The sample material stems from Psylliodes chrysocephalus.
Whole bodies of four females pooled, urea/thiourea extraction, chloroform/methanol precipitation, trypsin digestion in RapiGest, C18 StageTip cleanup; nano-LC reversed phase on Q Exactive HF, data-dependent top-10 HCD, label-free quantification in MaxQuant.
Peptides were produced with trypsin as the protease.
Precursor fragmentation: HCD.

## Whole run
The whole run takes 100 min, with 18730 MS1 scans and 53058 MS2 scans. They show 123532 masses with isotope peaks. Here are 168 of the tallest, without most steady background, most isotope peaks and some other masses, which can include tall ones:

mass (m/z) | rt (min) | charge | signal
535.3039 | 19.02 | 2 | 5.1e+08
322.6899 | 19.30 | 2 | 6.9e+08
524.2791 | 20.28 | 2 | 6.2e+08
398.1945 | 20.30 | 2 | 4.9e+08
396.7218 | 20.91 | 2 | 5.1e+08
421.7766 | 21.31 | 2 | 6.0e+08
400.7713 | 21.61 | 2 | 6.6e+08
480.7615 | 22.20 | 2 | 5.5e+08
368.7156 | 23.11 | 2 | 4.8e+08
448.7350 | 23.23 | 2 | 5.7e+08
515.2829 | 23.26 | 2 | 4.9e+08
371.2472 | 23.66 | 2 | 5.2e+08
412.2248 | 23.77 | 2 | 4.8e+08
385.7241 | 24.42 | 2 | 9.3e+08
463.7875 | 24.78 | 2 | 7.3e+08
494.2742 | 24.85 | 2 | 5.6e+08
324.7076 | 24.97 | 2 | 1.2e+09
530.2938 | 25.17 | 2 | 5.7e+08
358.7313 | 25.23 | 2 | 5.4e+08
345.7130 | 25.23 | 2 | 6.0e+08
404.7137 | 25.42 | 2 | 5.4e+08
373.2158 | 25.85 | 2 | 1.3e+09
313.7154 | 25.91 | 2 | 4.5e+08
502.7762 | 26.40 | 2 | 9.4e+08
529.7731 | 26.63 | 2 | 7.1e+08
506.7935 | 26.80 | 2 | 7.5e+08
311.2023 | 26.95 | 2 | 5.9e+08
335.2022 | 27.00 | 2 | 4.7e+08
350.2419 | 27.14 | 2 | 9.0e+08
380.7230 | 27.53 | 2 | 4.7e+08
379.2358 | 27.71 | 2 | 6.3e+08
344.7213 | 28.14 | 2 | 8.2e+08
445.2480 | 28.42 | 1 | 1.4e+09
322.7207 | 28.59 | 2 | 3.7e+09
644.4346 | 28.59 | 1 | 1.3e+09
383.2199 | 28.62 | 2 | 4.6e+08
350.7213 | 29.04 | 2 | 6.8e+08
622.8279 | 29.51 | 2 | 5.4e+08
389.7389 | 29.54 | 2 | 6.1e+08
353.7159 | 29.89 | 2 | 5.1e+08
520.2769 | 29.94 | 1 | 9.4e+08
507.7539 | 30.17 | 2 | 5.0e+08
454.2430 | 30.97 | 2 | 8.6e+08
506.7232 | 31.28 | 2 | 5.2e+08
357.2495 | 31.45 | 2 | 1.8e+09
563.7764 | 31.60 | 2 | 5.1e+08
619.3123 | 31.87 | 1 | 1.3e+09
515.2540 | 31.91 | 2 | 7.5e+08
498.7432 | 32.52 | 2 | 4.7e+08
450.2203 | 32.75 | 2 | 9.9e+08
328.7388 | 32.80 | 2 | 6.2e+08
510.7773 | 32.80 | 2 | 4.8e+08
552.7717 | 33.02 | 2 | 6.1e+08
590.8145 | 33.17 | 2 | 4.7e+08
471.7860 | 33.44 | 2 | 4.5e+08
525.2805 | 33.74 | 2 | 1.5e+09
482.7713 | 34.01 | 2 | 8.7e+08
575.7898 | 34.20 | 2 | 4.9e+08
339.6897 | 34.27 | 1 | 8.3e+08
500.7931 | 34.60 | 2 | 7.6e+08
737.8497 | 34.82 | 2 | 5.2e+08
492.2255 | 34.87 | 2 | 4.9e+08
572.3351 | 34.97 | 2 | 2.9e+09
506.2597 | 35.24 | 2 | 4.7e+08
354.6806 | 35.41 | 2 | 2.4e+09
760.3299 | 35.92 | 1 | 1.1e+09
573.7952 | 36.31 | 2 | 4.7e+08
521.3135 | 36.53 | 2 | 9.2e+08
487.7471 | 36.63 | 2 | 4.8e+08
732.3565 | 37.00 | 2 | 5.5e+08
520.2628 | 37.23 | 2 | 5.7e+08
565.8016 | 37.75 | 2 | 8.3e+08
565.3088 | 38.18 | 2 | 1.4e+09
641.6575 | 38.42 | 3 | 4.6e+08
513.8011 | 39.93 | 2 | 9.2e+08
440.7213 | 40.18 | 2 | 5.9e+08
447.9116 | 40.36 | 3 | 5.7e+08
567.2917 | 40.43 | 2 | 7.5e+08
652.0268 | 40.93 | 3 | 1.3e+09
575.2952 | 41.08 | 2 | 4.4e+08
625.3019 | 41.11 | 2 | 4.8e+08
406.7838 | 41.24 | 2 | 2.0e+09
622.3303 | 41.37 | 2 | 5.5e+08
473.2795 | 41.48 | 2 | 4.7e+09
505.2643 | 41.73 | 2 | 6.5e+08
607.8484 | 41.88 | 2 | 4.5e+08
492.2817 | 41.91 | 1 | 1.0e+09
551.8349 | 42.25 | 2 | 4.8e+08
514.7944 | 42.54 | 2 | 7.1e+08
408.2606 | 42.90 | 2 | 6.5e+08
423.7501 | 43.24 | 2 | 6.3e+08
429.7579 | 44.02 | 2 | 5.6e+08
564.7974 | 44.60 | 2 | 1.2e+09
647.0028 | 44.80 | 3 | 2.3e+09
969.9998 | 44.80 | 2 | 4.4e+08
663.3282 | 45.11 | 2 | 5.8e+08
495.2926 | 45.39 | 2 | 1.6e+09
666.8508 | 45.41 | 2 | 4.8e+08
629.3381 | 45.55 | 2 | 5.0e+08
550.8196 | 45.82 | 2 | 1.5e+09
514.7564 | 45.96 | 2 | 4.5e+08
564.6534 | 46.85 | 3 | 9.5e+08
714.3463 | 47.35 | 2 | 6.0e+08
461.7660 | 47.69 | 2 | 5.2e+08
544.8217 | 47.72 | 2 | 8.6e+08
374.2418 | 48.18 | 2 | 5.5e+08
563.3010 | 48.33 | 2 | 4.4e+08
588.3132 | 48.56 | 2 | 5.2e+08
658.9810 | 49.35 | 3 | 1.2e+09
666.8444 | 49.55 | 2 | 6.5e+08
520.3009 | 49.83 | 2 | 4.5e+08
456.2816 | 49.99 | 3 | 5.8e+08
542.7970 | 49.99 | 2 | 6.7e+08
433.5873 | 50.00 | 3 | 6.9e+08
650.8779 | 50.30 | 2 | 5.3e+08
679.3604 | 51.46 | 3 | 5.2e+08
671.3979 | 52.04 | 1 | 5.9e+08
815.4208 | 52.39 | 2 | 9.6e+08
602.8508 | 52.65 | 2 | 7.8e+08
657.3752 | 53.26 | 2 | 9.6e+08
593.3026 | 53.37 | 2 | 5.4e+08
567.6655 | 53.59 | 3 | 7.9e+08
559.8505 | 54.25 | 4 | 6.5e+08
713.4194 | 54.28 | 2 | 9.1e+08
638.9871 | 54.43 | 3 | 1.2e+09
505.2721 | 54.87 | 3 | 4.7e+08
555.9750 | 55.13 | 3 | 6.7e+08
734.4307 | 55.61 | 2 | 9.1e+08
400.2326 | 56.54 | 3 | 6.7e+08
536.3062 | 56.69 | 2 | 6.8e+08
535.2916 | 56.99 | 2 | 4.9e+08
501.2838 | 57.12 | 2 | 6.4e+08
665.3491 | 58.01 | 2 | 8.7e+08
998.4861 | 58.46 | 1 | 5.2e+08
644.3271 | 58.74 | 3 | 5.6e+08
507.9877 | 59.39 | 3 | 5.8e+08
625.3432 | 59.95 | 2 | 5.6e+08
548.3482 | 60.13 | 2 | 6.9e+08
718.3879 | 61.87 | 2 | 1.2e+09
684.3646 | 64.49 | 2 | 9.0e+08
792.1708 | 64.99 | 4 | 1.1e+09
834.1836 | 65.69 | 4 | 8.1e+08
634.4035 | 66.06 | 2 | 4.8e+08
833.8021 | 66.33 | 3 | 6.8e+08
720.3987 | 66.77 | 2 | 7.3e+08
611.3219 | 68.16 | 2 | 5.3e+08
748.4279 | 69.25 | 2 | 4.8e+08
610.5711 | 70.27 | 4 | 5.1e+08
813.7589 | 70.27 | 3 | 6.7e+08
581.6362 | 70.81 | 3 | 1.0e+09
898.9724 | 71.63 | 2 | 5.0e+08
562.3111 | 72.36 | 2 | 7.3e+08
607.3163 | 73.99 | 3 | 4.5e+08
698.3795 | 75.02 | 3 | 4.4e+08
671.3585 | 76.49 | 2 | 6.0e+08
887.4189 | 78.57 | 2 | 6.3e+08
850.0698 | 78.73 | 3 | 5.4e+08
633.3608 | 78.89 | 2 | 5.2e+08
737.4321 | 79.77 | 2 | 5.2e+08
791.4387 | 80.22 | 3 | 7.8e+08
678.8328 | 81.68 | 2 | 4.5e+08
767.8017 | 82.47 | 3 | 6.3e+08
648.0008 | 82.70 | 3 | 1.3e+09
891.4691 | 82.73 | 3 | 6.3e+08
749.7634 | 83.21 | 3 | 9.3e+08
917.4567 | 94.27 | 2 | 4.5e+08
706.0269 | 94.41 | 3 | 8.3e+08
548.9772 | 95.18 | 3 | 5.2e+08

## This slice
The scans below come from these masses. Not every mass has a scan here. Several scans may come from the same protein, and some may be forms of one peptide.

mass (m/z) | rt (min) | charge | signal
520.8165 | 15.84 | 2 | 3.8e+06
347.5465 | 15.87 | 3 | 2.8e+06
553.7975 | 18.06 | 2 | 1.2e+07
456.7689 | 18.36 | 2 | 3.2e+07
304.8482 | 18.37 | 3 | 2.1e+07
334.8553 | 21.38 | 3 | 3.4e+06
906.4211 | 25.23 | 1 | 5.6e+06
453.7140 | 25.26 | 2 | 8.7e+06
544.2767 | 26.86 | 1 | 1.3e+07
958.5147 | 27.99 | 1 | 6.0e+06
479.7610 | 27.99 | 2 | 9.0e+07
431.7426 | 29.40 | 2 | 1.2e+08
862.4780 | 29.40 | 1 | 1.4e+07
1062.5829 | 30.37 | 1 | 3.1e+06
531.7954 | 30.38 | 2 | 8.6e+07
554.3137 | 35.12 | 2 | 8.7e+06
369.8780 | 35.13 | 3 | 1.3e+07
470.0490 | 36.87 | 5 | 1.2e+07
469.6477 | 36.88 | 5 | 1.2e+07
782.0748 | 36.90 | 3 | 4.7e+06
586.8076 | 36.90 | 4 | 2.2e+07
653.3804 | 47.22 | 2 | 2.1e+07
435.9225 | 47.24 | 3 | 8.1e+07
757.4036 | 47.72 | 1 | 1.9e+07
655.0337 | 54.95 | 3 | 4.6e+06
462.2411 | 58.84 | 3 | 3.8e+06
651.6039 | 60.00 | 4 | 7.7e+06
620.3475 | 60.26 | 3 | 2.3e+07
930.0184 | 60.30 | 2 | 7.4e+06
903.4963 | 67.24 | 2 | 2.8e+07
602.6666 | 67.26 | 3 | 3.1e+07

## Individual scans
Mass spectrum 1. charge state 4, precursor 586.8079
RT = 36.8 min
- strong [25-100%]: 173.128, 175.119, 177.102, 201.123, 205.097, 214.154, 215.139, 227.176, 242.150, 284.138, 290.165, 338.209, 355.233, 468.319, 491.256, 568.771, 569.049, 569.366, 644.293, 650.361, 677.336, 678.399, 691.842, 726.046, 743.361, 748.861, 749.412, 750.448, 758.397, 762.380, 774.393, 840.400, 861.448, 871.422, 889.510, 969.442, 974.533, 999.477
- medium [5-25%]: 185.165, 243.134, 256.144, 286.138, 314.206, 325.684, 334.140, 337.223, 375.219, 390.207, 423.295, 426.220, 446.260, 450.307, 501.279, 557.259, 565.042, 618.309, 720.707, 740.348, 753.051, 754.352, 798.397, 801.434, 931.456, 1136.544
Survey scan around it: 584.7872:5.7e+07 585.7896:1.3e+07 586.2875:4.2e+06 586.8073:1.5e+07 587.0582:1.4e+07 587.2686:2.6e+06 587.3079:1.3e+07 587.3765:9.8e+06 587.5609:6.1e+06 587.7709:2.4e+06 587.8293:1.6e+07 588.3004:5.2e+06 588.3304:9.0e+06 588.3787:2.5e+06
Peptide candidates:
  APIRPDVVNFVHQQVSMNHR: very high
Source protein: Large ribosomal subunit protein uL4 C-terminal domain-containing protein (PSYICH_LOCUS5565, A0A9P0CRF0)
Assignments: 175.119 is y1 +R, 426.220 is y3 +NH, 557.259 is y4 +M, 644.293 is y5 +S, 743.361 is y6 +V, 871.422 is y7 +Q, 999.477 is y8 +Q, 1136.544 is y9 +H, 568.771 is y9^2+, 618.309 is y10^2+ +V, 691.842 is y11^2+ +F, 748.861 is y12^2+ +N, 798.397 is y13^2+ +V, 726.046 is y18^3+, 758.397 is y19^3+ +P, 569.049 is y19^4+, 650.361 is b6, 325.684 is b6^2+, 375.219 is b7^2+ +V, 801.434 is b14^2+, 205.097 is y3-17^2+, 740.348 is y12-17^2+

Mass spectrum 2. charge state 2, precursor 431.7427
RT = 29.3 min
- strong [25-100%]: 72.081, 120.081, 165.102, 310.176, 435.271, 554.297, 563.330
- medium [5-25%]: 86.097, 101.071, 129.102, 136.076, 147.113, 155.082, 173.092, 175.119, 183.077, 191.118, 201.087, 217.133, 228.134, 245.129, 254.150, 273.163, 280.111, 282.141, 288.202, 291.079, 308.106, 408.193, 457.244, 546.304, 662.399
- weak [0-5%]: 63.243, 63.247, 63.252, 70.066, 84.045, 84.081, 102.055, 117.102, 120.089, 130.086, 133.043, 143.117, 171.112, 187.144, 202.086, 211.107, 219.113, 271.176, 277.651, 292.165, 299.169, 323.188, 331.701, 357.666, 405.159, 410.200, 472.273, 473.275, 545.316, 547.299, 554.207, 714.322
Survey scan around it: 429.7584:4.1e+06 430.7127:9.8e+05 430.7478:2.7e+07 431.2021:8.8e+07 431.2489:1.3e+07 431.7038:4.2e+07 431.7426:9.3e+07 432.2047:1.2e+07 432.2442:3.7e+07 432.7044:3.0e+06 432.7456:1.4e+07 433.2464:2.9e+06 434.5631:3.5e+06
Peptide candidates:
  EAVQFLR: very high
Source protein: Large ribosomal subunit protein uL4 C-terminal domain-containing protein (PSYICH_LOCUS5565, A0A9P0CRF0)
Assignments: 175.119 is y1 +R, 288.202 is y2 +L, 435.271 is y3 +F, 563.330 is y4 +Q, 662.399 is y5 +V, 331.701 is y5^2+, 201.087 is b2 +EA, 271.176 is y2-17, 545.316 is y4-18, 546.304 is y4-17, 323.188 is y5-17^2+, 183.077 is b2-18, 282.141 is b3-18, 410.200 is b4-18, 102.055 is a1, 173.092 is a2, 143.117 is internal AV-28, 171.112 is internal AV, 228.134 is internal VQ, 299.169 is internal AVQ, 72.081 is imm V, 84.045 is imm E-18, 86.097 is imm L/I, 101.071 is imm Q, 120.081 is imm F

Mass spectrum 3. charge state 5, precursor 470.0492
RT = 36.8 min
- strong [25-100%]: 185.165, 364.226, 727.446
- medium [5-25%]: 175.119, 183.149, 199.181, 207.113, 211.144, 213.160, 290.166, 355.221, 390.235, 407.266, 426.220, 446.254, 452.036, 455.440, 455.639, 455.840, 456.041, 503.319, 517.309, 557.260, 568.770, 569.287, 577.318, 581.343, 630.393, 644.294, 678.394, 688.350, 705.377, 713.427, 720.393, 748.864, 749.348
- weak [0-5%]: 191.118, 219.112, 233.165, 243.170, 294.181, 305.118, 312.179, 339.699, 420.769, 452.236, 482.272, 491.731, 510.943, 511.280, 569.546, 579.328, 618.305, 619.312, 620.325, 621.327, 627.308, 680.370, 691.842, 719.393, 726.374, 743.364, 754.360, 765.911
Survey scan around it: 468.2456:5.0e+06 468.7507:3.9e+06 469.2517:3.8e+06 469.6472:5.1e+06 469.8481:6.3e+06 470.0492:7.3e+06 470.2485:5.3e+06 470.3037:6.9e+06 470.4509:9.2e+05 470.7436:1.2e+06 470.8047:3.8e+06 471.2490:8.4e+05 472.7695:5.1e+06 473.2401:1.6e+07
Peptide candidates:
  APIRPDVVNFVHQQVSMNHR via the M+2 peak: high
Source protein: Large ribosomal subunit protein uL4 C-terminal domain-containing protein (PSYICH_LOCUS5565, A0A9P0CRF0)
Assignments: 175.119 is y1 +R, 312.179 is y2 +H, 426.220 is y3 +N, 557.260 is y4 +M, 644.294 is y5 +S, 743.364 is y6 +V, 568.770 is y9^2+ +HQQ, 618.305 is y10^2+ +V, 691.842 is y11^2+ +F, 748.864 is y12^2+ +N, 688.350 is y17^3+, 455.440 is y19^5+ +PI, 491.731 is y8-17^2+, 455.639 is y19^5+ isotope, 455.840 is y19^5+ 2nd isotope, 456.041 is y19^5+ 3rd isotope

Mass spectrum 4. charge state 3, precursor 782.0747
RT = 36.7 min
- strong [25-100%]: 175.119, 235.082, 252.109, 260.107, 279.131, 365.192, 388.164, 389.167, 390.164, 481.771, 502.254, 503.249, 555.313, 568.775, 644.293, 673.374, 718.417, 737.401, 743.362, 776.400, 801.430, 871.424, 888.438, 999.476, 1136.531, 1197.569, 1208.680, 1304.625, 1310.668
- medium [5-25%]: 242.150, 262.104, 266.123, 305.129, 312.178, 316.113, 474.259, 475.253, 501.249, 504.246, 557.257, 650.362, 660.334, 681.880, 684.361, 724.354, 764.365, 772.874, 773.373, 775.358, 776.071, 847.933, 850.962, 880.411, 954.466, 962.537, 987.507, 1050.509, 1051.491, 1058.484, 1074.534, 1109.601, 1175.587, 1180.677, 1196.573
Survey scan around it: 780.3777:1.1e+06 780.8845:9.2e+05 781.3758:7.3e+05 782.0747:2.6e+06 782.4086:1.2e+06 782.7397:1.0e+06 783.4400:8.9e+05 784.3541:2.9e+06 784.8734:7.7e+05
The same neutral mass as scan 1, at another charge and at about the same time. The peaks in common include scan 1's y1, y4, y5, y6, y7, y8, y9 and y9^2+.
Peptide candidates:
  APIRPDVVNFVHQQVSMNHR: very high
Source protein: Large ribosomal subunit protein uL4 C-terminal domain-containing protein (PSYICH_LOCUS5565, A0A9P0CRF0)
Assignments: 175.119 is y1 +R, 312.178 is y2 +H, 557.257 is y4 +MN, 279.131 is y4^2+, 644.293 is y5 +S, 743.362 is y6 +V, 871.424 is y7 +Q, 999.476 is y8 +Q, 1136.531 is y9 +H, 568.775 is y9^2+, 847.933 is y14^2+, 650.362 is b6, 962.537 is b9 +VVN, 481.771 is b9^2+, 1109.601 is b10 +F, 555.313 is b10^2+, 1208.680 is b11 +V, 673.374 is b12^2+ +H, 737.401 is b13^2+ +Q, 801.430 is b14^2+ +Q, 850.962 is b15^2+ +V, 1180.677 is a11, 776.071 is parent-18^3+, 776.400 is parent-17^3+, 252.109 is internal NH, 266.123 is internal HQ, 365.192 is internal VHQ

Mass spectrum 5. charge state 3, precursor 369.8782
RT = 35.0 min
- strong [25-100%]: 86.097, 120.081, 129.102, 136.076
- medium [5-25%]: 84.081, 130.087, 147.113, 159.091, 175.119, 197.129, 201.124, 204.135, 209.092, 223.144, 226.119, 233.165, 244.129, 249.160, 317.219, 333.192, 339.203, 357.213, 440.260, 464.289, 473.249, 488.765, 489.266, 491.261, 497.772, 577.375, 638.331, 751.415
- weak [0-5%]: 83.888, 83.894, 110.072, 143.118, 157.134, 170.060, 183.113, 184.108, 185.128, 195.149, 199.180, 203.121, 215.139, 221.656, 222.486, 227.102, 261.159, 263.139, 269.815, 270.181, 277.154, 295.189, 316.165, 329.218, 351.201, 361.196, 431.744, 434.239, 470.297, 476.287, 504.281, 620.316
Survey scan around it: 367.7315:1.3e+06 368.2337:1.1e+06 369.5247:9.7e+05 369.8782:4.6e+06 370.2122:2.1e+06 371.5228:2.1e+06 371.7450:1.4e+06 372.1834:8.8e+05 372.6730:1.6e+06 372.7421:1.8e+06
Peptide candidates:
  LDKLFGTWK: very high
Source protein: Large ribosomal subunit protein uL4 C-terminal domain-containing protein (PSYICH_LOCUS5565, A0A9P0CRF0)
Assignments: 147.113 is y1 +K, 333.192 is y2 +W, 434.239 is y3 +T, 491.261 is y4 +G, 638.331 is y5 +F, 751.415 is y6 +L, 440.260 is y7^2+ +K, 497.772 is y8^2+ +D, 357.213 is b3 +LDK, 470.297 is b4 +L, 129.102 is y1-18, 130.087 is y1-17, 316.165 is y2-17, 473.249 is y4-18, 620.316 is y5-18, 431.744 is y7-17^2+, 488.765 is y8-18^2+, 339.203 is b3-18, 201.124 is a2, 329.218 is a3, 233.165 is internal LF-28, 244.129 is internal DK, 261.159 is internal LF, 504.281 is internal DKLF, 84.081 is imm K-17, 86.097 is imm L/I, 120.081 is imm F, 159.091 is imm W

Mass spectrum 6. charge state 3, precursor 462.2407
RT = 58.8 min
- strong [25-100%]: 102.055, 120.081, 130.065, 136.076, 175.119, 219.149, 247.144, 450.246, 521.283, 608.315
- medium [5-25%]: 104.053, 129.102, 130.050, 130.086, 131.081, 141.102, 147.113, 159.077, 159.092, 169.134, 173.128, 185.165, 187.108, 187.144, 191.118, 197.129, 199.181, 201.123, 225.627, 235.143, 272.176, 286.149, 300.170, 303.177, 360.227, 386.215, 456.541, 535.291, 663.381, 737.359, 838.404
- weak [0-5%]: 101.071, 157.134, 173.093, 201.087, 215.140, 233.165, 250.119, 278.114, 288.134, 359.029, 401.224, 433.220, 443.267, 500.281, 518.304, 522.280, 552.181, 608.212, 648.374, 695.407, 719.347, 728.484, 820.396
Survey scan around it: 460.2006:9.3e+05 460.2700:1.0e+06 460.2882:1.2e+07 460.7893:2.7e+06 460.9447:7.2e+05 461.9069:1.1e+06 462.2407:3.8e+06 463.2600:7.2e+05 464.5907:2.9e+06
Peptide candidates:
  FVIWTESAFQR via the M+1 peak: very high
Source protein: Large ribosomal subunit protein uL4 C-terminal domain-containing protein (PSYICH_LOCUS5565, A0A9P0CRF0)
Assignments: 175.119 is y1 +R, 303.177 is y2 +Q, 450.246 is y3 +F, 225.627 is y3^2+, 521.283 is y4 +A, 608.315 is y5 +S, 737.359 is y6 +E, 838.404 is y7 +T, 247.144 is b2 +FV, 360.227 is b3 +I, 286.149 is y2-17, 433.220 is y3-17, 719.347 is y6-18, 820.396 is y7-18, 219.149 is a2, 131.081 is internal SA-28, 159.077 is internal SA, 272.176 is internal IW-28, 288.134 is internal WT, 300.170 is internal IW, 101.071 is imm Q, 102.055 is imm E, 120.081 is imm F, 159.092 is imm W

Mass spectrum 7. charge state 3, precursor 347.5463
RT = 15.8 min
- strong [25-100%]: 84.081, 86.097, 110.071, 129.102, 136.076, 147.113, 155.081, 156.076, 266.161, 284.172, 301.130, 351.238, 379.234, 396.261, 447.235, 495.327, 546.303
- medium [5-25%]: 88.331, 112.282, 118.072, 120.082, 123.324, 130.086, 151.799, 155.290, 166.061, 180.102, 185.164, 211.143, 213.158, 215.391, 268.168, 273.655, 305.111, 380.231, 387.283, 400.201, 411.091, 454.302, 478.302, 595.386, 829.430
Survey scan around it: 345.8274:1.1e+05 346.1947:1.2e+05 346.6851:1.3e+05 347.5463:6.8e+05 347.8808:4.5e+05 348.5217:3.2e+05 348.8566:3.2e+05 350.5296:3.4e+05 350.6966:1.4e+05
Peptide candidates:
  KGPLVVYHK: very high
Source protein: Large ribosomal subunit protein uL4 C-terminal domain-containing protein (PSYICH_LOCUS5565, A0A9P0CRF0)
Assignments: 147.113 is y1 +K, 284.172 is y2 +H, 447.235 is y3 +Y, 546.303 is y4 +V, 273.655 is y4^2+, 396.261 is b4, 495.327 is b5 +V, 379.234 is b7^2+ +VY, 129.102 is y1-18, 130.086 is y1-17, 266.161 is y2-18, 478.302 is b5-17, 155.081 is internal GP, 185.164 is internal LV-28, 211.143 is internal PL, 213.158 is internal LV, 301.130 is internal YH, 84.081 is imm K-17, 86.097 is imm L/I, 110.071 is imm H, 136.076 is imm Y

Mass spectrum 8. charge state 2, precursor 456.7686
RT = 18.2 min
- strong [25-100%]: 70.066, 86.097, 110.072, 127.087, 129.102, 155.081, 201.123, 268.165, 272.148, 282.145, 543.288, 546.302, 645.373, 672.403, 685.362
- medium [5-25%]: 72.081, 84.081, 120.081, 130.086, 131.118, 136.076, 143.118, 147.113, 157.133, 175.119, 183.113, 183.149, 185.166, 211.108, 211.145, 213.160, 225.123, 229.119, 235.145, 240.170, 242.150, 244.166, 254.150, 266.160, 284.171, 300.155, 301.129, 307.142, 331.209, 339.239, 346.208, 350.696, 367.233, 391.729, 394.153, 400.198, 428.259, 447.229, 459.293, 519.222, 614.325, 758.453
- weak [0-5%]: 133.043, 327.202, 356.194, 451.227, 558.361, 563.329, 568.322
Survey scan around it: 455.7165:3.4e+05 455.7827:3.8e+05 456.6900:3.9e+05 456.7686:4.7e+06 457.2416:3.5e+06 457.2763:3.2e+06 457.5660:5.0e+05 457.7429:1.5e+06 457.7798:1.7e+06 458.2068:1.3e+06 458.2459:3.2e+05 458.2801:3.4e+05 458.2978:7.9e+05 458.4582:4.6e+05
Compared with scan 7, this peptide measures about 128.09 Da lighter. Shared peaks include that scan's y1, y2, y3 and y4. Moved by the same mass: that scan's b4 to 268.165 (b3 here), b5 to 367.233 (b4 here).
Peptide candidates:
  GPLVVYHK: very high
Source protein: Large ribosomal subunit protein uL4 C-terminal domain-containing protein (PSYICH_LOCUS5565, A0A9P0CRF0)
Assignments: 147.113 is y1 +K, 284.171 is y2 +H, 447.229 is y3 +Y, 546.302 is y4 +V, 645.373 is y5 +V, 758.453 is y6 +L, 428.259 is y7^2+ +P, 155.081 is b2 +GP, 268.165 is b3 +L, 367.233 is b4 +V, 129.102 is y1-18, 130.086 is y1-17, 266.160 is y2-18, 127.087 is a2, 240.170 is a3, 339.239 is a4, 183.149 is internal PL-28, 185.166 is internal LV-28, 211.145 is internal PL, 213.160 is internal LV, 301.129 is internal YH, 400.198 is internal VYH, 70.066 is imm P, 72.081 is imm V, 84.081 is imm K-17, 86.097 is imm L/I, 110.072 is imm H, 136.076 is imm Y

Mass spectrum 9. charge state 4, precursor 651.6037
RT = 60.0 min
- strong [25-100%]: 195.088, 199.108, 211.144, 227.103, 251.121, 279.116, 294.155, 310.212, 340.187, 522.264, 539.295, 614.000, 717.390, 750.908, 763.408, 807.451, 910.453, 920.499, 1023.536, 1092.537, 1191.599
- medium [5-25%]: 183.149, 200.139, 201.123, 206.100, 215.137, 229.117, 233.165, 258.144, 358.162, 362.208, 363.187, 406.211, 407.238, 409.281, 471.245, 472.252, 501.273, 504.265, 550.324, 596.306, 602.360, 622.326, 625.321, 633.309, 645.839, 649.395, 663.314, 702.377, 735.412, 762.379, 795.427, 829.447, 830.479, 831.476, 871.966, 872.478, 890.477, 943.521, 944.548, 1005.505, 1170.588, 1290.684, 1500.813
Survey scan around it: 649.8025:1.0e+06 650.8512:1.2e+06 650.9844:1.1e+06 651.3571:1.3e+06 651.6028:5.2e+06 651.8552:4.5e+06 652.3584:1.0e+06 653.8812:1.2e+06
Peptide candidates:
  GHVIDQIPELPLVVSDKVQEMQK via the M+1 peak: very high
Source protein: Large ribosomal subunit protein uL4 C-terminal domain-containing protein (PSYICH_LOCUS5565, A0A9P0CRF0)
Assignments: 406.211 is y3 +MQK, 663.314 is y5 +QE, 762.379 is y6 +V, 890.477 is y7 +K, 1005.505 is y8 +D, 1092.537 is y9 +S, 1191.599 is y10 +V, 596.306 is y10^2+, 1290.684 is y11 +V, 645.839 is y11^2+, 702.377 is y12^2+ +L, 1500.813 is y13 +P, 750.908 is y13^2+, 807.451 is y14^2+ +L, 871.966 is y15^2+ +E, 920.499 is y16^2+ +P, 614.000 is y16^3+, 195.088 is b2 +GH, 294.155 is b3 +V, 407.238 is b4 +I, 522.264 is b5 +D, 763.408 is b7 +QI, 258.144 is y2-17, 872.478 is y7-18, 735.412 is a7, 183.149 is internal IP-28, 199.108 is internal PE-28, 201.123 is internal ID-28, 211.144 is internal IP, 227.103 is internal PE, 229.117 is internal ID, 310.212 is internal PLV, 340.187 is internal IPE, 409.281 is internal PLVV, 550.324 is internal PELPL, 649.395 is internal PELPLV

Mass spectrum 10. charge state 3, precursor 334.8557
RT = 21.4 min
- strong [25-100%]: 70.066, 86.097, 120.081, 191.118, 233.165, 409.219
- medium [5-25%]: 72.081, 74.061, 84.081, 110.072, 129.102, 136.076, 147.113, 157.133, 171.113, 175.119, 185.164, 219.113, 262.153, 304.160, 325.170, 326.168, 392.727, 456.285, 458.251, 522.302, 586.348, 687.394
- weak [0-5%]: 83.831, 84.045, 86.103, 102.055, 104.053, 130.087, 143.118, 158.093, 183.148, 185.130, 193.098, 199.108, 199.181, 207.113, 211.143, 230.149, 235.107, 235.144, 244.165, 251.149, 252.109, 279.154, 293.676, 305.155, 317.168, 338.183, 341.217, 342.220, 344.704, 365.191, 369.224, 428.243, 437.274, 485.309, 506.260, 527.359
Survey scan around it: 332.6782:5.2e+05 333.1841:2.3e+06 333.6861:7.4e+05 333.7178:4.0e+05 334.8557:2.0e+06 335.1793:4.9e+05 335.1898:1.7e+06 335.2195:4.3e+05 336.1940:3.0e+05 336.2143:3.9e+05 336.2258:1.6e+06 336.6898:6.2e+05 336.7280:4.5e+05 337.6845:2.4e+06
Peptide candidates:
  FAPTKPWR: very high
Source protein: Large ribosomal subunit protein uL4 C-terminal domain-containing protein (PSYICH_LOCUS5565, A0A9P0CRF0)
Assignments: 175.119 is y1 +R, 458.251 is y3 +PW, 586.348 is y4 +K, 293.676 is y4^2+, 687.394 is y5 +T, 392.727 is y6^2+ +P, 262.153 is y6^3+, 428.243 is y7^2+ +A, 219.113 is b2 +FA, 158.093 is y1-17, 191.118 is a2, 70.066 is imm P, 74.061 is imm T, 84.081 is imm K-17, 120.081 is imm F

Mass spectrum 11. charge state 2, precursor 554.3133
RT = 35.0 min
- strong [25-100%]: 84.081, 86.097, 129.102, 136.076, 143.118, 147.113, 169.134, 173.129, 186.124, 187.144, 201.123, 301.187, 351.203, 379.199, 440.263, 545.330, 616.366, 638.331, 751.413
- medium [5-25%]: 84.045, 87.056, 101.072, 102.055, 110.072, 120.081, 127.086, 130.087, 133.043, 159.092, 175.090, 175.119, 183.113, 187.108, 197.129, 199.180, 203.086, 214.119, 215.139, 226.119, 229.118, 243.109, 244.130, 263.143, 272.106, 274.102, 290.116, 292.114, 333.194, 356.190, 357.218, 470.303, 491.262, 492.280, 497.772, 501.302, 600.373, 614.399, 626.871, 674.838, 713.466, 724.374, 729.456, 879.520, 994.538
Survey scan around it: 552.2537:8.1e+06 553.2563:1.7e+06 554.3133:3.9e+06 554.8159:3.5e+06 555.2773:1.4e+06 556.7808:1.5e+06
The same neutral mass as scan 5, at another charge and at about the same time. The peaks in common include scan 5's b4, y1, y2, y4, y5, y6, y7^2+ and y8^2+.
Peptide candidates:
  LDKLFGTWK: very high
Source protein: Large ribosomal subunit protein uL4 C-terminal domain-containing protein (PSYICH_LOCUS5565, A0A9P0CRF0)
Assignments: 147.113 is y1 +K, 333.194 is y2 +W, 491.262 is y4 +GT, 638.331 is y5 +F, 751.413 is y6 +L, 879.520 is y7 +K, 440.263 is y7^2+, 994.538 is y8 +D, 497.772 is y8^2+, 229.118 is b2 +LD, 357.218 is b3 +K, 470.303 is b4 +L, 129.102 is y1-18, 130.087 is y1-17, 201.123 is a2, 84.081 is imm K-17, 86.097 is imm L/I, 120.081 is imm F, 159.092 is imm W

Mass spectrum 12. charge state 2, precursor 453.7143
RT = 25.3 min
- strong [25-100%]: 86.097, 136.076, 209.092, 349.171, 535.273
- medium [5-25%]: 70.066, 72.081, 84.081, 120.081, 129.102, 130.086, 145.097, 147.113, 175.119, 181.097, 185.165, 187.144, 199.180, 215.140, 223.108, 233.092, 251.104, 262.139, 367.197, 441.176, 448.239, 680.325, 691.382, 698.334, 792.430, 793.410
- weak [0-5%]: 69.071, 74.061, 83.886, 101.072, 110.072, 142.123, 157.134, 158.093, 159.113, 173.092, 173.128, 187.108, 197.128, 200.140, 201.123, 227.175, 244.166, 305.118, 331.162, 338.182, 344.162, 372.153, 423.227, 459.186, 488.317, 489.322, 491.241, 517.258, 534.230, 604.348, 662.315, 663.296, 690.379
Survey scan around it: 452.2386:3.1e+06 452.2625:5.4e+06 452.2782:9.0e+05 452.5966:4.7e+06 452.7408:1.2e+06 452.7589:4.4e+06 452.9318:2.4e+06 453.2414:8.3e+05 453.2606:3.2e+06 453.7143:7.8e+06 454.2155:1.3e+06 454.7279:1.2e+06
Peptide candidates:
  (-17.03)-QPYSVSDK: very high
Source protein: Large ribosomal subunit protein uL4 C-terminal domain-containing protein (PSYICH_LOCUS5565, A0A9P0CRF0)
Assignments: 147.113 is y1 +K, 262.139 is y2 +D, 349.171 is y3 +S, 448.239 is y4 +V, 535.273 is y5 +S, 698.334 is y6 +Y, 209.092 is b2 +(-17.03)-QP, 372.153 is b3 +Y, 459.186 is b4 +S, 129.102 is y1-18, 130.086 is y1-17, 331.162 is y3-18, 517.258 is y5-18, 680.325 is y6-18, 441.176 is b4-18, 181.097 is a2, 344.162 is a3, 159.113 is internal SV-28, 187.108 is internal SV, 223.108 is internal YS-28, 233.092 is internal YS-18, 251.104 is internal YS, 70.066 is imm P, 72.081 is imm V, 84.081 is imm K-17, 101.072 is imm Q, 136.076 is imm Y

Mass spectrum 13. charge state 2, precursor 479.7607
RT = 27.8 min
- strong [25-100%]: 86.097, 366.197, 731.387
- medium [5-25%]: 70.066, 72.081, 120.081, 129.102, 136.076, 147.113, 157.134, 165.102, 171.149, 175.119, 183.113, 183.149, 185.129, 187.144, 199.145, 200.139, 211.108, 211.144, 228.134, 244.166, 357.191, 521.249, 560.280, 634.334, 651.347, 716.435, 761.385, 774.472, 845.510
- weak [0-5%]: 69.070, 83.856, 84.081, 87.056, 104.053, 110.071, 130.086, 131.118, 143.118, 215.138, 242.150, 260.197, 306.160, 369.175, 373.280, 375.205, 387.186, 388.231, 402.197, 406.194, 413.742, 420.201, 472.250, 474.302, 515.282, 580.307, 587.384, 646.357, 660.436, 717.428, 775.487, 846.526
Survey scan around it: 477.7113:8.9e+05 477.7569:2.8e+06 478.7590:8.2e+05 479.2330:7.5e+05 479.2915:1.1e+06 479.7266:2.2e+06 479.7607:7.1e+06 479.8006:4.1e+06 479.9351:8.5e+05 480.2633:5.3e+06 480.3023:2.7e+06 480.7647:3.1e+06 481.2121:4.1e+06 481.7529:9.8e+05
Peptide candidates:
  LNPLTNMR: very high
Source protein: Large ribosomal subunit protein uL4 C-terminal domain-containing protein (PSYICH_LOCUS5565, A0A9P0CRF0)
Assignments: 175.119 is y1 +R, 306.160 is y2 +M, 420.201 is y3 +N, 521.249 is y4 +T, 634.334 is y5 +L, 731.387 is y6 +P, 366.197 is y6^2+, 228.134 is b2 +LN, 357.191 is y6-18^2+, 211.108 is b2-17, 200.139 is a2, 183.149 is internal PL-28, 187.144 is internal LT-28, 211.144 is internal PL, 215.138 is internal LT, 70.066 is imm P, 86.097 is imm L/I, 87.056 is imm N, 104.053 is imm M

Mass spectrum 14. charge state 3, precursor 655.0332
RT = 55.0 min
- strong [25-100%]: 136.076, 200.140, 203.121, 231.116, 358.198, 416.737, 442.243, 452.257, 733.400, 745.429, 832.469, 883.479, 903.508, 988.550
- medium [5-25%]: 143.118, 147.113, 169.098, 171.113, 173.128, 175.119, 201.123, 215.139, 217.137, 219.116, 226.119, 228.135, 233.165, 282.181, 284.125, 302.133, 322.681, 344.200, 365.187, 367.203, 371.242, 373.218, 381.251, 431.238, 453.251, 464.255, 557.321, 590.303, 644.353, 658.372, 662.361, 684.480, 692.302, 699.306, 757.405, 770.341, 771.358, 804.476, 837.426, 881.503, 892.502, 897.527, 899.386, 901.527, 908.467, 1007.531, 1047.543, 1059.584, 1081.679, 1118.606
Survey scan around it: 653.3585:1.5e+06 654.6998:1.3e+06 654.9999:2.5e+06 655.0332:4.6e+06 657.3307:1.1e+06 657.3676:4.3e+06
Peptide candidates:
  RYALASAVAASGVPALVMSK via the M+1 peak: very high
Source protein: Large ribosomal subunit protein uL4 C-terminal domain-containing protein (PSYICH_LOCUS5565, A0A9P0CRF0)
Assignments: 147.113 is y1 +K, 365.187 is y3 +MS, 464.255 is y4 +V, 745.429 is y7 +PAL, 373.218 is y7^2+, 901.527 is y9 +GV, 988.550 is y10 +S, 1059.584 is y11 +A, 662.361 is b6, 733.400 is b7 +A, 367.203 is b7^2+, 832.469 is b8 +V, 416.737 is b8^2+, 903.508 is b9 +A, 452.257 is b9^2+, 1118.606 is b12 +ASG, 557.321 is b5-18, 644.353 is b6-18, 322.681 is b6-18^2+, 358.198 is b7-18^2+, 804.476 is a8, 143.118 is internal AV-28, 169.098 is internal PA, 171.113 is internal AV, 203.121 is internal VM-28, 231.116 is internal VM, 282.181 is internal PAL, 344.200 is internal LVM, 381.251 is internal VPAL, 136.076 is imm Y

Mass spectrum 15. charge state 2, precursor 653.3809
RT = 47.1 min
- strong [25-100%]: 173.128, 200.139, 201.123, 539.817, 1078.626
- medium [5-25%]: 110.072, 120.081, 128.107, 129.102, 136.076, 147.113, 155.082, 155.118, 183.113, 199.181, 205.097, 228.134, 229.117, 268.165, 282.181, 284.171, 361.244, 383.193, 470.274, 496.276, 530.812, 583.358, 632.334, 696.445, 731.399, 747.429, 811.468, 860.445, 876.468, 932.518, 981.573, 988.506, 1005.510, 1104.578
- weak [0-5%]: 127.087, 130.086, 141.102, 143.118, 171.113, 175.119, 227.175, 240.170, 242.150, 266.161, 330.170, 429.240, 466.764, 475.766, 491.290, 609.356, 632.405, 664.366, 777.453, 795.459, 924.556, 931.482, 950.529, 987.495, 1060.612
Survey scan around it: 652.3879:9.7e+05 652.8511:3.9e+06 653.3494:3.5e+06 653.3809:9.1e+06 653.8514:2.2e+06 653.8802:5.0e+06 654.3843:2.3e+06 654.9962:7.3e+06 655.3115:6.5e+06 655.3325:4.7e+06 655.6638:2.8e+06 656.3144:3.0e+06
Peptide candidates:
  NIPGIDLISVHK: very high
Source protein: Large ribosomal subunit protein uL4 C-terminal domain-containing protein (PSYICH_LOCUS5565, A0A9P0CRF0)
Assignments: 147.113 is y1 +K, 284.171 is y2 +H, 470.274 is y4 +SV, 583.358 is y5 +I, 696.445 is y6 +L, 811.468 is y7 +D, 924.556 is y8 +I, 981.573 is y9 +G, 491.290 is y9^2+, 1078.626 is y10 +P, 539.817 is y10^2+, 228.134 is b2 +NI, 129.102 is y1-18, 130.086 is y1-17, 266.161 is y2-18, 1060.612 is y10-18, 530.812 is y10-18^2+, 200.139 is a2, 127.087 is internal PG-28, 143.118 is internal GI-28, 155.082 is internal PG, 171.113 is internal GI, 199.181 is internal LI-28, 227.175 is internal LI, 229.117 is internal ID, 268.165 is internal IPG, 383.193 is internal PGID, 496.276 is internal PGIDL, 110.072 is imm H
Probable co-eluting peptide: VTVEEDGTITIK [z=2] - 201.123 is b2, 361.244 is y3, 747.429 is y7, 876.468 is y8, 1005.510 is y9, 1104.578 is y10

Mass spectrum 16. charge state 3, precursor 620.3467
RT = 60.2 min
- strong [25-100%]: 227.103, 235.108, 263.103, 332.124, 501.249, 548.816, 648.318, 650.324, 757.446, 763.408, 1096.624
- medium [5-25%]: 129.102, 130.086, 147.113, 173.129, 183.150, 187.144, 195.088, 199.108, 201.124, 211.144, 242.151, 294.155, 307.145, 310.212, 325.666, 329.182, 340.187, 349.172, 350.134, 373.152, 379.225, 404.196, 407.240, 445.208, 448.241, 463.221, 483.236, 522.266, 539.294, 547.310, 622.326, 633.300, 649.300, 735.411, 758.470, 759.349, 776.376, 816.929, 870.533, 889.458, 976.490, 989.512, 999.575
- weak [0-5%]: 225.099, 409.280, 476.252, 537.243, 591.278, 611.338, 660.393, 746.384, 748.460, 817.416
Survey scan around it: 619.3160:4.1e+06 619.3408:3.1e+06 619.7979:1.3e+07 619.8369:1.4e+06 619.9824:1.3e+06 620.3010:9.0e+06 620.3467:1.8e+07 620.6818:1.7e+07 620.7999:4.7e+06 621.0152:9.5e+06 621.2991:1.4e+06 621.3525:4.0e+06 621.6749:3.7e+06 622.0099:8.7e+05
Peptide candidates:
  GHVIDQIPELPLVVSDK: very high
Source protein: Large ribosomal subunit protein uL4 C-terminal domain-containing protein (PSYICH_LOCUS5565, A0A9P0CRF0)
Assignments: 147.113 is y1 +K, 349.172 is y3 +SD, 448.241 is y4 +V, 547.310 is y5 +V, 660.393 is y6 +L, 757.446 is y7 +P, 379.225 is y7^2+, 870.533 is y8 +L, 999.575 is y9 +E, 1096.624 is y10 +P, 548.816 is y10^2+, 195.088 is b2 +GH, 294.155 is b3 +V, 407.240 is b4 +I, 522.266 is b5 +D, 650.324 is b6 +Q, 325.666 is b6^2+, 763.408 is b7 +I, 989.512 is b9 +PE, 129.102 is y1-18, 130.086 is y1-17, 633.300 is b6-17, 746.384 is b7-17, 622.326 is a6, 735.411 is a7, 310.212 is internal PLV, 340.187 is internal IPE, 409.280 is internal PLVV, 611.338 is internal PLVVSD
Probable co-eluting peptide: DFSLQFPPC(+57.02)K [z=2] - 263.103 is b2, 307.145 is y2, 350.134 is b3, 404.196 is y3, 463.221 is b4, 501.249 is y4, 591.278 is b5, 648.318 is y5, 776.376 is y6, 889.458 is y7, 976.490 is y8

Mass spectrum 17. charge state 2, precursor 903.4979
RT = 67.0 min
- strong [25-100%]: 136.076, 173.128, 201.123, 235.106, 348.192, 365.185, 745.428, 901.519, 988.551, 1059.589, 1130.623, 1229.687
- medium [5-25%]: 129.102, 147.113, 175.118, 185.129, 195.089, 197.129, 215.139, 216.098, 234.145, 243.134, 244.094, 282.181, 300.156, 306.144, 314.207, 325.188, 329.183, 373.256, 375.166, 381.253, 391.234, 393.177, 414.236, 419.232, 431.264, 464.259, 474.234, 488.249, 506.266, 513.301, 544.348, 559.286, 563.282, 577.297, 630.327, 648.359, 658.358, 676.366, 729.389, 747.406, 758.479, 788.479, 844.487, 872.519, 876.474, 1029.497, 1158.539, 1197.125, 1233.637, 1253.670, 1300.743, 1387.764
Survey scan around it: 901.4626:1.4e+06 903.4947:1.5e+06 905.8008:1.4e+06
Peptide candidates:
  YALASAVAASGVPALVMSK: very high
Source protein: Large ribosomal subunit protein uL4 C-terminal domain-containing protein (PSYICH_LOCUS5565, A0A9P0CRF0)
Assignments: 147.113 is y1 +K, 234.145 is y2 +S, 365.185 is y3 +M, 464.259 is y4 +V, 745.428 is y7 +PAL, 844.487 is y8 +V, 901.519 is y9 +G, 988.551 is y10 +S, 1059.589 is y11 +A, 1130.623 is y12 +A, 1229.687 is y13 +V, 1300.743 is y14 +A, 1387.764 is y15 +S, 235.106 is b2 +YA, 348.192 is b3 +L, 419.232 is b4 +A, 506.266 is b5 +S, 577.297 is b6 +A, 676.366 is b7 +V, 747.406 is b8 +A, 129.102 is y1-18, 488.249 is b5-18, 559.286 is b6-18, 658.358 is b7-18, 729.389 is b8-18, 391.234 is a4, 185.129 is internal AL, 197.129 is internal VP, 216.098 is internal ASG, 282.181 is internal PAL, 325.188 is internal GVPA, 329.183 is internal ASAV, 136.076 is imm Y

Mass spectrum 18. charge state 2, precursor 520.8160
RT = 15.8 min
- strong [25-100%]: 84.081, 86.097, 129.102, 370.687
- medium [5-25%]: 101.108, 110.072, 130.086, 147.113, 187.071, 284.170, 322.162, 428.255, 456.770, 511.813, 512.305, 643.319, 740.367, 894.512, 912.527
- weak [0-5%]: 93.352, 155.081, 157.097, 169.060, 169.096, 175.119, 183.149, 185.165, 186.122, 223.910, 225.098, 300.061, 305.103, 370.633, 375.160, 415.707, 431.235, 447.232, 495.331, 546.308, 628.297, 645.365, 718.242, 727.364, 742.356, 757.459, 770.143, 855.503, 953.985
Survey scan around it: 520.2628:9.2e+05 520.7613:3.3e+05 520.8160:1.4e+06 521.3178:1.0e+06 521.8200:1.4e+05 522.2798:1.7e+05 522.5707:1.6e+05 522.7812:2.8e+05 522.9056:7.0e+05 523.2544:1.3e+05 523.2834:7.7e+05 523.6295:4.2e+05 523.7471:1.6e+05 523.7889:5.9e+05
The same neutral mass as scan 7, in a different charge state and at about the same time. Shared peaks include scan 7's b5, y1, y2, y3 and y4.
Peptide candidates:
  KGPLVVYHK: very high
Source protein: Large ribosomal subunit protein uL4 C-terminal domain-containing protein (PSYICH_LOCUS5565, A0A9P0CRF0)
Assignments: 147.113 is y1 +K, 284.170 is y2 +H, 447.232 is y3 +Y, 546.308 is y4 +V, 645.365 is y5 +V, 855.503 is y7 +PL, 428.255 is y7^2+, 912.527 is y8 +G, 456.770 is y8^2+, 186.122 is b2 +KG, 495.331 is b5 +PLV, 757.459 is b7 +VY, 894.512 is b8 +H, 129.102 is y1-18, 130.086 is y1-17, 169.096 is b2-17, 101.108 is a1, 511.813 is parent-18^2+, 512.305 is parent-17^2+, 84.081 is imm K-17, 86.097 is imm L/I, 110.072 is imm H

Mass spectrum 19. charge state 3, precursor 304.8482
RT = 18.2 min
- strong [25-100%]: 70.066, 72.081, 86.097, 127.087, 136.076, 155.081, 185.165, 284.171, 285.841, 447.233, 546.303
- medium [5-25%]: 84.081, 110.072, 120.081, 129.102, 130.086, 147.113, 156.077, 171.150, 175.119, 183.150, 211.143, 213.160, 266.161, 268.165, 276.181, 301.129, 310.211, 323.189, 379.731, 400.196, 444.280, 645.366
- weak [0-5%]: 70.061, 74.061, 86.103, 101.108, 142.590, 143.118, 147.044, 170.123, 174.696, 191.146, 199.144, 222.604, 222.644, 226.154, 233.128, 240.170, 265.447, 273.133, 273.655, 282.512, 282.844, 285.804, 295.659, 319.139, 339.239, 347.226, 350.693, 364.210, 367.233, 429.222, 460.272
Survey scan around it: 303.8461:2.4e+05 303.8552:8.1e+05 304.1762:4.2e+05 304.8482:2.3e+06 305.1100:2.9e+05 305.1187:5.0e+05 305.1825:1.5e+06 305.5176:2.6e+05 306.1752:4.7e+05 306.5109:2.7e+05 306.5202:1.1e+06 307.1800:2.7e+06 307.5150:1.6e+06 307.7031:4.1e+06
The same neutral mass as scan 8, at another charge and at about the same time. The peaks in common include that scan's b2, b3, b4, y1, y2, y3, y4 and y5.
Peptide candidates:
  GPLVVYHK: very high
Source protein: Large ribosomal subunit protein uL4 C-terminal domain-containing protein (PSYICH_LOCUS5565, A0A9P0CRF0)
Assignments: 147.113 is y1 +K, 74.061 is y1^2+, 284.171 is y2 +H, 142.590 is y2^2+, 447.233 is y3 +Y, 546.303 is y4 +V, 273.655 is y4^2+, 645.366 is y5 +V, 323.189 is y5^2+, 379.731 is y6^2+ +L, 285.841 is y7^3+ +P, 155.081 is b2 +GP, 268.165 is b3 +L, 367.233 is b4 +V, 129.102 is y1-18, 130.086 is y1-17, 266.161 is y2-18, 429.222 is y3-18, 127.087 is a2, 240.170 is a3, 339.239 is a4, 171.150 is internal VV-28, 183.150 is internal PL-28, 185.165 is internal LV-28, 199.144 is internal VV, 211.143 is internal PL, 213.160 is internal LV, 273.133 is internal YH-28, 301.129 is internal YH, 310.211 is internal PLV, 400.196 is internal VYH, 70.066 is imm P, 72.081 is imm V, 84.081 is imm K-17, 86.097 is imm L/I, 101.108 is imm K, 110.072 is imm H, 136.076 is imm Y

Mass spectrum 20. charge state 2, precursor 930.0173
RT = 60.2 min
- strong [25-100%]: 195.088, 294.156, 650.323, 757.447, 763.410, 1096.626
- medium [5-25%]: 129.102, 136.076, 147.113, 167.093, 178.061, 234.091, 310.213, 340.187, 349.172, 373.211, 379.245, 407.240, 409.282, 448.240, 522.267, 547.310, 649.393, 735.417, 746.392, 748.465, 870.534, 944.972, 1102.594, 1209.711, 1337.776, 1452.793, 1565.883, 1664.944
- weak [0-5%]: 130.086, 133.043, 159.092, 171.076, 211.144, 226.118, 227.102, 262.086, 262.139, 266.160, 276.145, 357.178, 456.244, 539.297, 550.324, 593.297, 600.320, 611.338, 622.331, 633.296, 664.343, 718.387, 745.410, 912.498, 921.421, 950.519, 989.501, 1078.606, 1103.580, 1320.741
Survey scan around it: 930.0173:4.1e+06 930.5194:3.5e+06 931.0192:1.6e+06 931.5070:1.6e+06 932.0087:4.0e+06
The same neutral mass as scan 16, at another charge and at about the same time. The peaks in common include that scan's b9, y1, y3, y4, y5, y7, y8 and y10.
Peptide candidates:
  GHVIDQIPELPLVVSDK: very high
Source protein: Large ribosomal subunit protein uL4 C-terminal domain-containing protein (PSYICH_LOCUS5565, A0A9P0CRF0)
Assignments: 147.113 is y1 +K, 262.139 is y2 +D, 349.172 is y3 +S, 448.240 is y4 +V, 547.310 is y5 +V, 757.447 is y7 +PL, 870.534 is y8 +L, 1096.626 is y10 +PE, 1209.711 is y11 +I, 1337.776 is y12 +Q, 1452.793 is y13 +D, 1565.883 is y14 +I, 1664.944 is y15 +V, 195.088 is b2 +GH, 294.156 is b3 +V, 407.240 is b4 +I, 522.267 is b5 +D, 650.323 is b6 +Q, 763.410 is b7 +I, 989.501 is b9 +PE, 1102.594 is b10 +L, 600.320 is b11^2+ +P, 129.102 is y1-18, 130.086 is y1-17, 1078.606 is y10-18, 1320.741 is y12-17, 718.387 is y13-17^2+, 276.145 is b3-18, 633.296 is b6-17, 167.093 is a2, 266.160 is a3, 379.245 is a4, 622.331 is a6, 735.417 is a7, 211.144 is internal IP, 227.102 is internal PE, 310.213 is internal PLV, 340.187 is internal IPE, 357.178 is internal IDQ, 409.282 is internal PLVV, 456.244 is internal VIDQ, 550.324 is internal PELPL, 611.338 is internal PLVVSD, 649.393 is internal PELPLV

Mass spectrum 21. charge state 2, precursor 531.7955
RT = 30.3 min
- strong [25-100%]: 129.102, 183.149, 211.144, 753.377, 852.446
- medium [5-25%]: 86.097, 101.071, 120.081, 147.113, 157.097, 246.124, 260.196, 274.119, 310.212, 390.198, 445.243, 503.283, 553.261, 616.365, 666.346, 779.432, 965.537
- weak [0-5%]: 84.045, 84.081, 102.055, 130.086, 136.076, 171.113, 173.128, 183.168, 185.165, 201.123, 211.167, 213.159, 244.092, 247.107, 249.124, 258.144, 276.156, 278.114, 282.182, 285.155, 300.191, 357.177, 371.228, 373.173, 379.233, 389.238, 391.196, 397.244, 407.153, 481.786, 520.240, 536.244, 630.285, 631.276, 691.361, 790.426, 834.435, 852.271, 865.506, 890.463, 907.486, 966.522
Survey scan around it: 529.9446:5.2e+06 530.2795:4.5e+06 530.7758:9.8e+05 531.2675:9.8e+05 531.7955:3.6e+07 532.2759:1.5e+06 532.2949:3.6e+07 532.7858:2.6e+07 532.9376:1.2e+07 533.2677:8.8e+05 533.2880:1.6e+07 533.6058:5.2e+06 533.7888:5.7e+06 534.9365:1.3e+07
Peptide candidates:
  PLVSIYNEK: very high
Source protein: Large ribosomal subunit protein uL4 C-terminal domain-containing protein (PSYICH_LOCUS5565, A0A9P0CRF0)
Assignments: 147.113 is y1 +K, 276.156 is y2 +E, 390.198 is y3 +N, 553.261 is y4 +Y, 666.346 is y5 +I, 753.377 is y6 +S, 852.446 is y7 +V, 965.537 is y8 +L, 211.144 is b2 +PL, 310.212 is b3 +V, 397.244 is b4 +S, 129.102 is y1-18, 130.086 is y1-17, 258.144 is y2-18, 373.173 is y3-17, 834.435 is y7-18, 379.233 is b4-18, 183.149 is a2, 173.128 is internal SI-28, 185.165 is internal LV-28, 201.123 is internal SI, 213.159 is internal LV, 244.092 is internal NE, 278.114 is internal YN, 282.182 is internal LVS-18, 300.191 is internal LVS, 391.196 is internal IYN, 407.153 is internal YNE, 520.240 is internal IYNE, 84.045 is imm E-18, 84.081 is imm K-17, 86.097 is imm L/I, 102.055 is imm E, 136.076 is imm Y

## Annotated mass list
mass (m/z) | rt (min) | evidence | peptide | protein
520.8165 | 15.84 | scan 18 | KGPLVVYHK | Large ribosomal subunit protein uL4 C-terminal domain-containing protein (A0A9P0CRF0)
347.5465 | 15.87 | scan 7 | KGPLVVYHK | Large ribosomal subunit protein uL4 C-terminal domain-containing protein (A0A9P0CRF0)
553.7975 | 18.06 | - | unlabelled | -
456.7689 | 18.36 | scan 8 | GPLVVYHK | Large ribosomal subunit protein uL4 C-terminal domain-containing protein (A0A9P0CRF0)
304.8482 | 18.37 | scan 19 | GPLVVYHK | Large ribosomal subunit protein uL4 C-terminal domain-containing protein (A0A9P0CRF0)
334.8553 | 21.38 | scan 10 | FAPTKPWR | Large ribosomal subunit protein uL4 C-terminal domain-containing protein (A0A9P0CRF0)
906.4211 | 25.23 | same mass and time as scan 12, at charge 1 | (-17.03)-QPYSVSDK | Large ribosomal subunit protein uL4 C-terminal domain-containing protein (A0A9P0CRF0)
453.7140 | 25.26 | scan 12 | (-17.03)-QPYSVSDK | Large ribosomal subunit protein uL4 C-terminal domain-containing protein (A0A9P0CRF0)
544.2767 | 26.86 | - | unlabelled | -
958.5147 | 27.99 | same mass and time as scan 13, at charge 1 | LNPLTNMR | Large ribosomal subunit protein uL4 C-terminal domain-containing protein (A0A9P0CRF0)
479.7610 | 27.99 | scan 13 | LNPLTNMR | Large ribosomal subunit protein uL4 C-terminal domain-containing protein (A0A9P0CRF0)
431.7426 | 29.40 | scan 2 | EAVQFLR | Large ribosomal subunit protein uL4 C-terminal domain-containing protein (A0A9P0CRF0)
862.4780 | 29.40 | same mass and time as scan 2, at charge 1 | EAVQFLR | Large ribosomal subunit protein uL4 C-terminal domain-containing protein (A0A9P0CRF0)
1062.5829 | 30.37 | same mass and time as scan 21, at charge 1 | PLVSIYNEK | Large ribosomal subunit protein uL4 C-terminal domain-containing protein (A0A9P0CRF0)
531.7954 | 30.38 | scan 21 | PLVSIYNEK | Large ribosomal subunit protein uL4 C-terminal domain-containing protein (A0A9P0CRF0)
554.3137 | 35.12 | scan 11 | LDKLFGTWK | Large ribosomal subunit protein uL4 C-terminal domain-containing protein (A0A9P0CRF0)
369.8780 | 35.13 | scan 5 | LDKLFGTWK | Large ribosomal subunit protein uL4 C-terminal domain-containing protein (A0A9P0CRF0)
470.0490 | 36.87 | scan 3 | APIRPDVVNFVHQQVSMNHR via the M+2 peak | Large ribosomal subunit protein uL4 C-terminal domain-containing protein (A0A9P0CRF0)
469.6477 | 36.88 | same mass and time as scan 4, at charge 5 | APIRPDVVNFVHQQVSMNHR | Large ribosomal subunit protein uL4 C-terminal domain-containing protein (A0A9P0CRF0)
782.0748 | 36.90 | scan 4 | APIRPDVVNFVHQQVSMNHR | Large ribosomal subunit protein uL4 C-terminal domain-containing protein (A0A9P0CRF0)
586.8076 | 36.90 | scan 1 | APIRPDVVNFVHQQVSMNHR | Large ribosomal subunit protein uL4 C-terminal domain-containing protein (A0A9P0CRF0)
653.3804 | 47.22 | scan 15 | NIPGIDLISVHK | Large ribosomal subunit protein uL4 C-terminal domain-containing protein (A0A9P0CRF0)
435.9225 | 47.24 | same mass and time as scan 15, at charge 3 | NIPGIDLISVHK | Large ribosomal subunit protein uL4 C-terminal domain-containing protein (A0A9P0CRF0)
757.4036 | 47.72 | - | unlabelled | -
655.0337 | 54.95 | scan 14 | RYALASAVAASGVPALVMSK via the M+1 peak | Large ribosomal subunit protein uL4 C-terminal domain-containing protein (A0A9P0CRF0)
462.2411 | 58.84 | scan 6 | FVIWTESAFQR via the M+1 peak | Large ribosomal subunit protein uL4 C-terminal domain-containing protein (A0A9P0CRF0)
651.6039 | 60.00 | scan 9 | GHVIDQIPELPLVVSDKVQEMQK via the M+1 peak | Large ribosomal subunit protein uL4 C-terminal domain-containing protein (A0A9P0CRF0)
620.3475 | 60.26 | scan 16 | GHVIDQIPELPLVVSDK | Large ribosomal subunit protein uL4 C-terminal domain-containing protein (A0A9P0CRF0)
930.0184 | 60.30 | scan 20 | GHVIDQIPELPLVVSDK | Large ribosomal subunit protein uL4 C-terminal domain-containing protein (A0A9P0CRF0)
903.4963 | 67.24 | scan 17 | YALASAVAASGVPALVMSK | Large ribosomal subunit protein uL4 C-terminal domain-containing protein (A0A9P0CRF0)
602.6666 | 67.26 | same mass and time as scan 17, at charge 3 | YALASAVAASGVPALVMSK | Large ribosomal subunit protein uL4 C-terminal domain-containing protein (A0A9P0CRF0)

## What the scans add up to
- Scans 1, 2, 3, 4, 5, 6, 7, 8, 9, 10, 11, 12, 13, 14, 15, 16, 17, 18, 19, 20 and 21: 15 peptides of Large ribosomal subunit protein uL4 C-terminal domain-containing protein (PSYICH_LOCUS5565, A0A9P0CRF0). These scans cover residues 8-16, 33-60, 105-112, 124-166, 169-175, 208-216, 226-237, 252-271 and 319-326 of its 407 residues.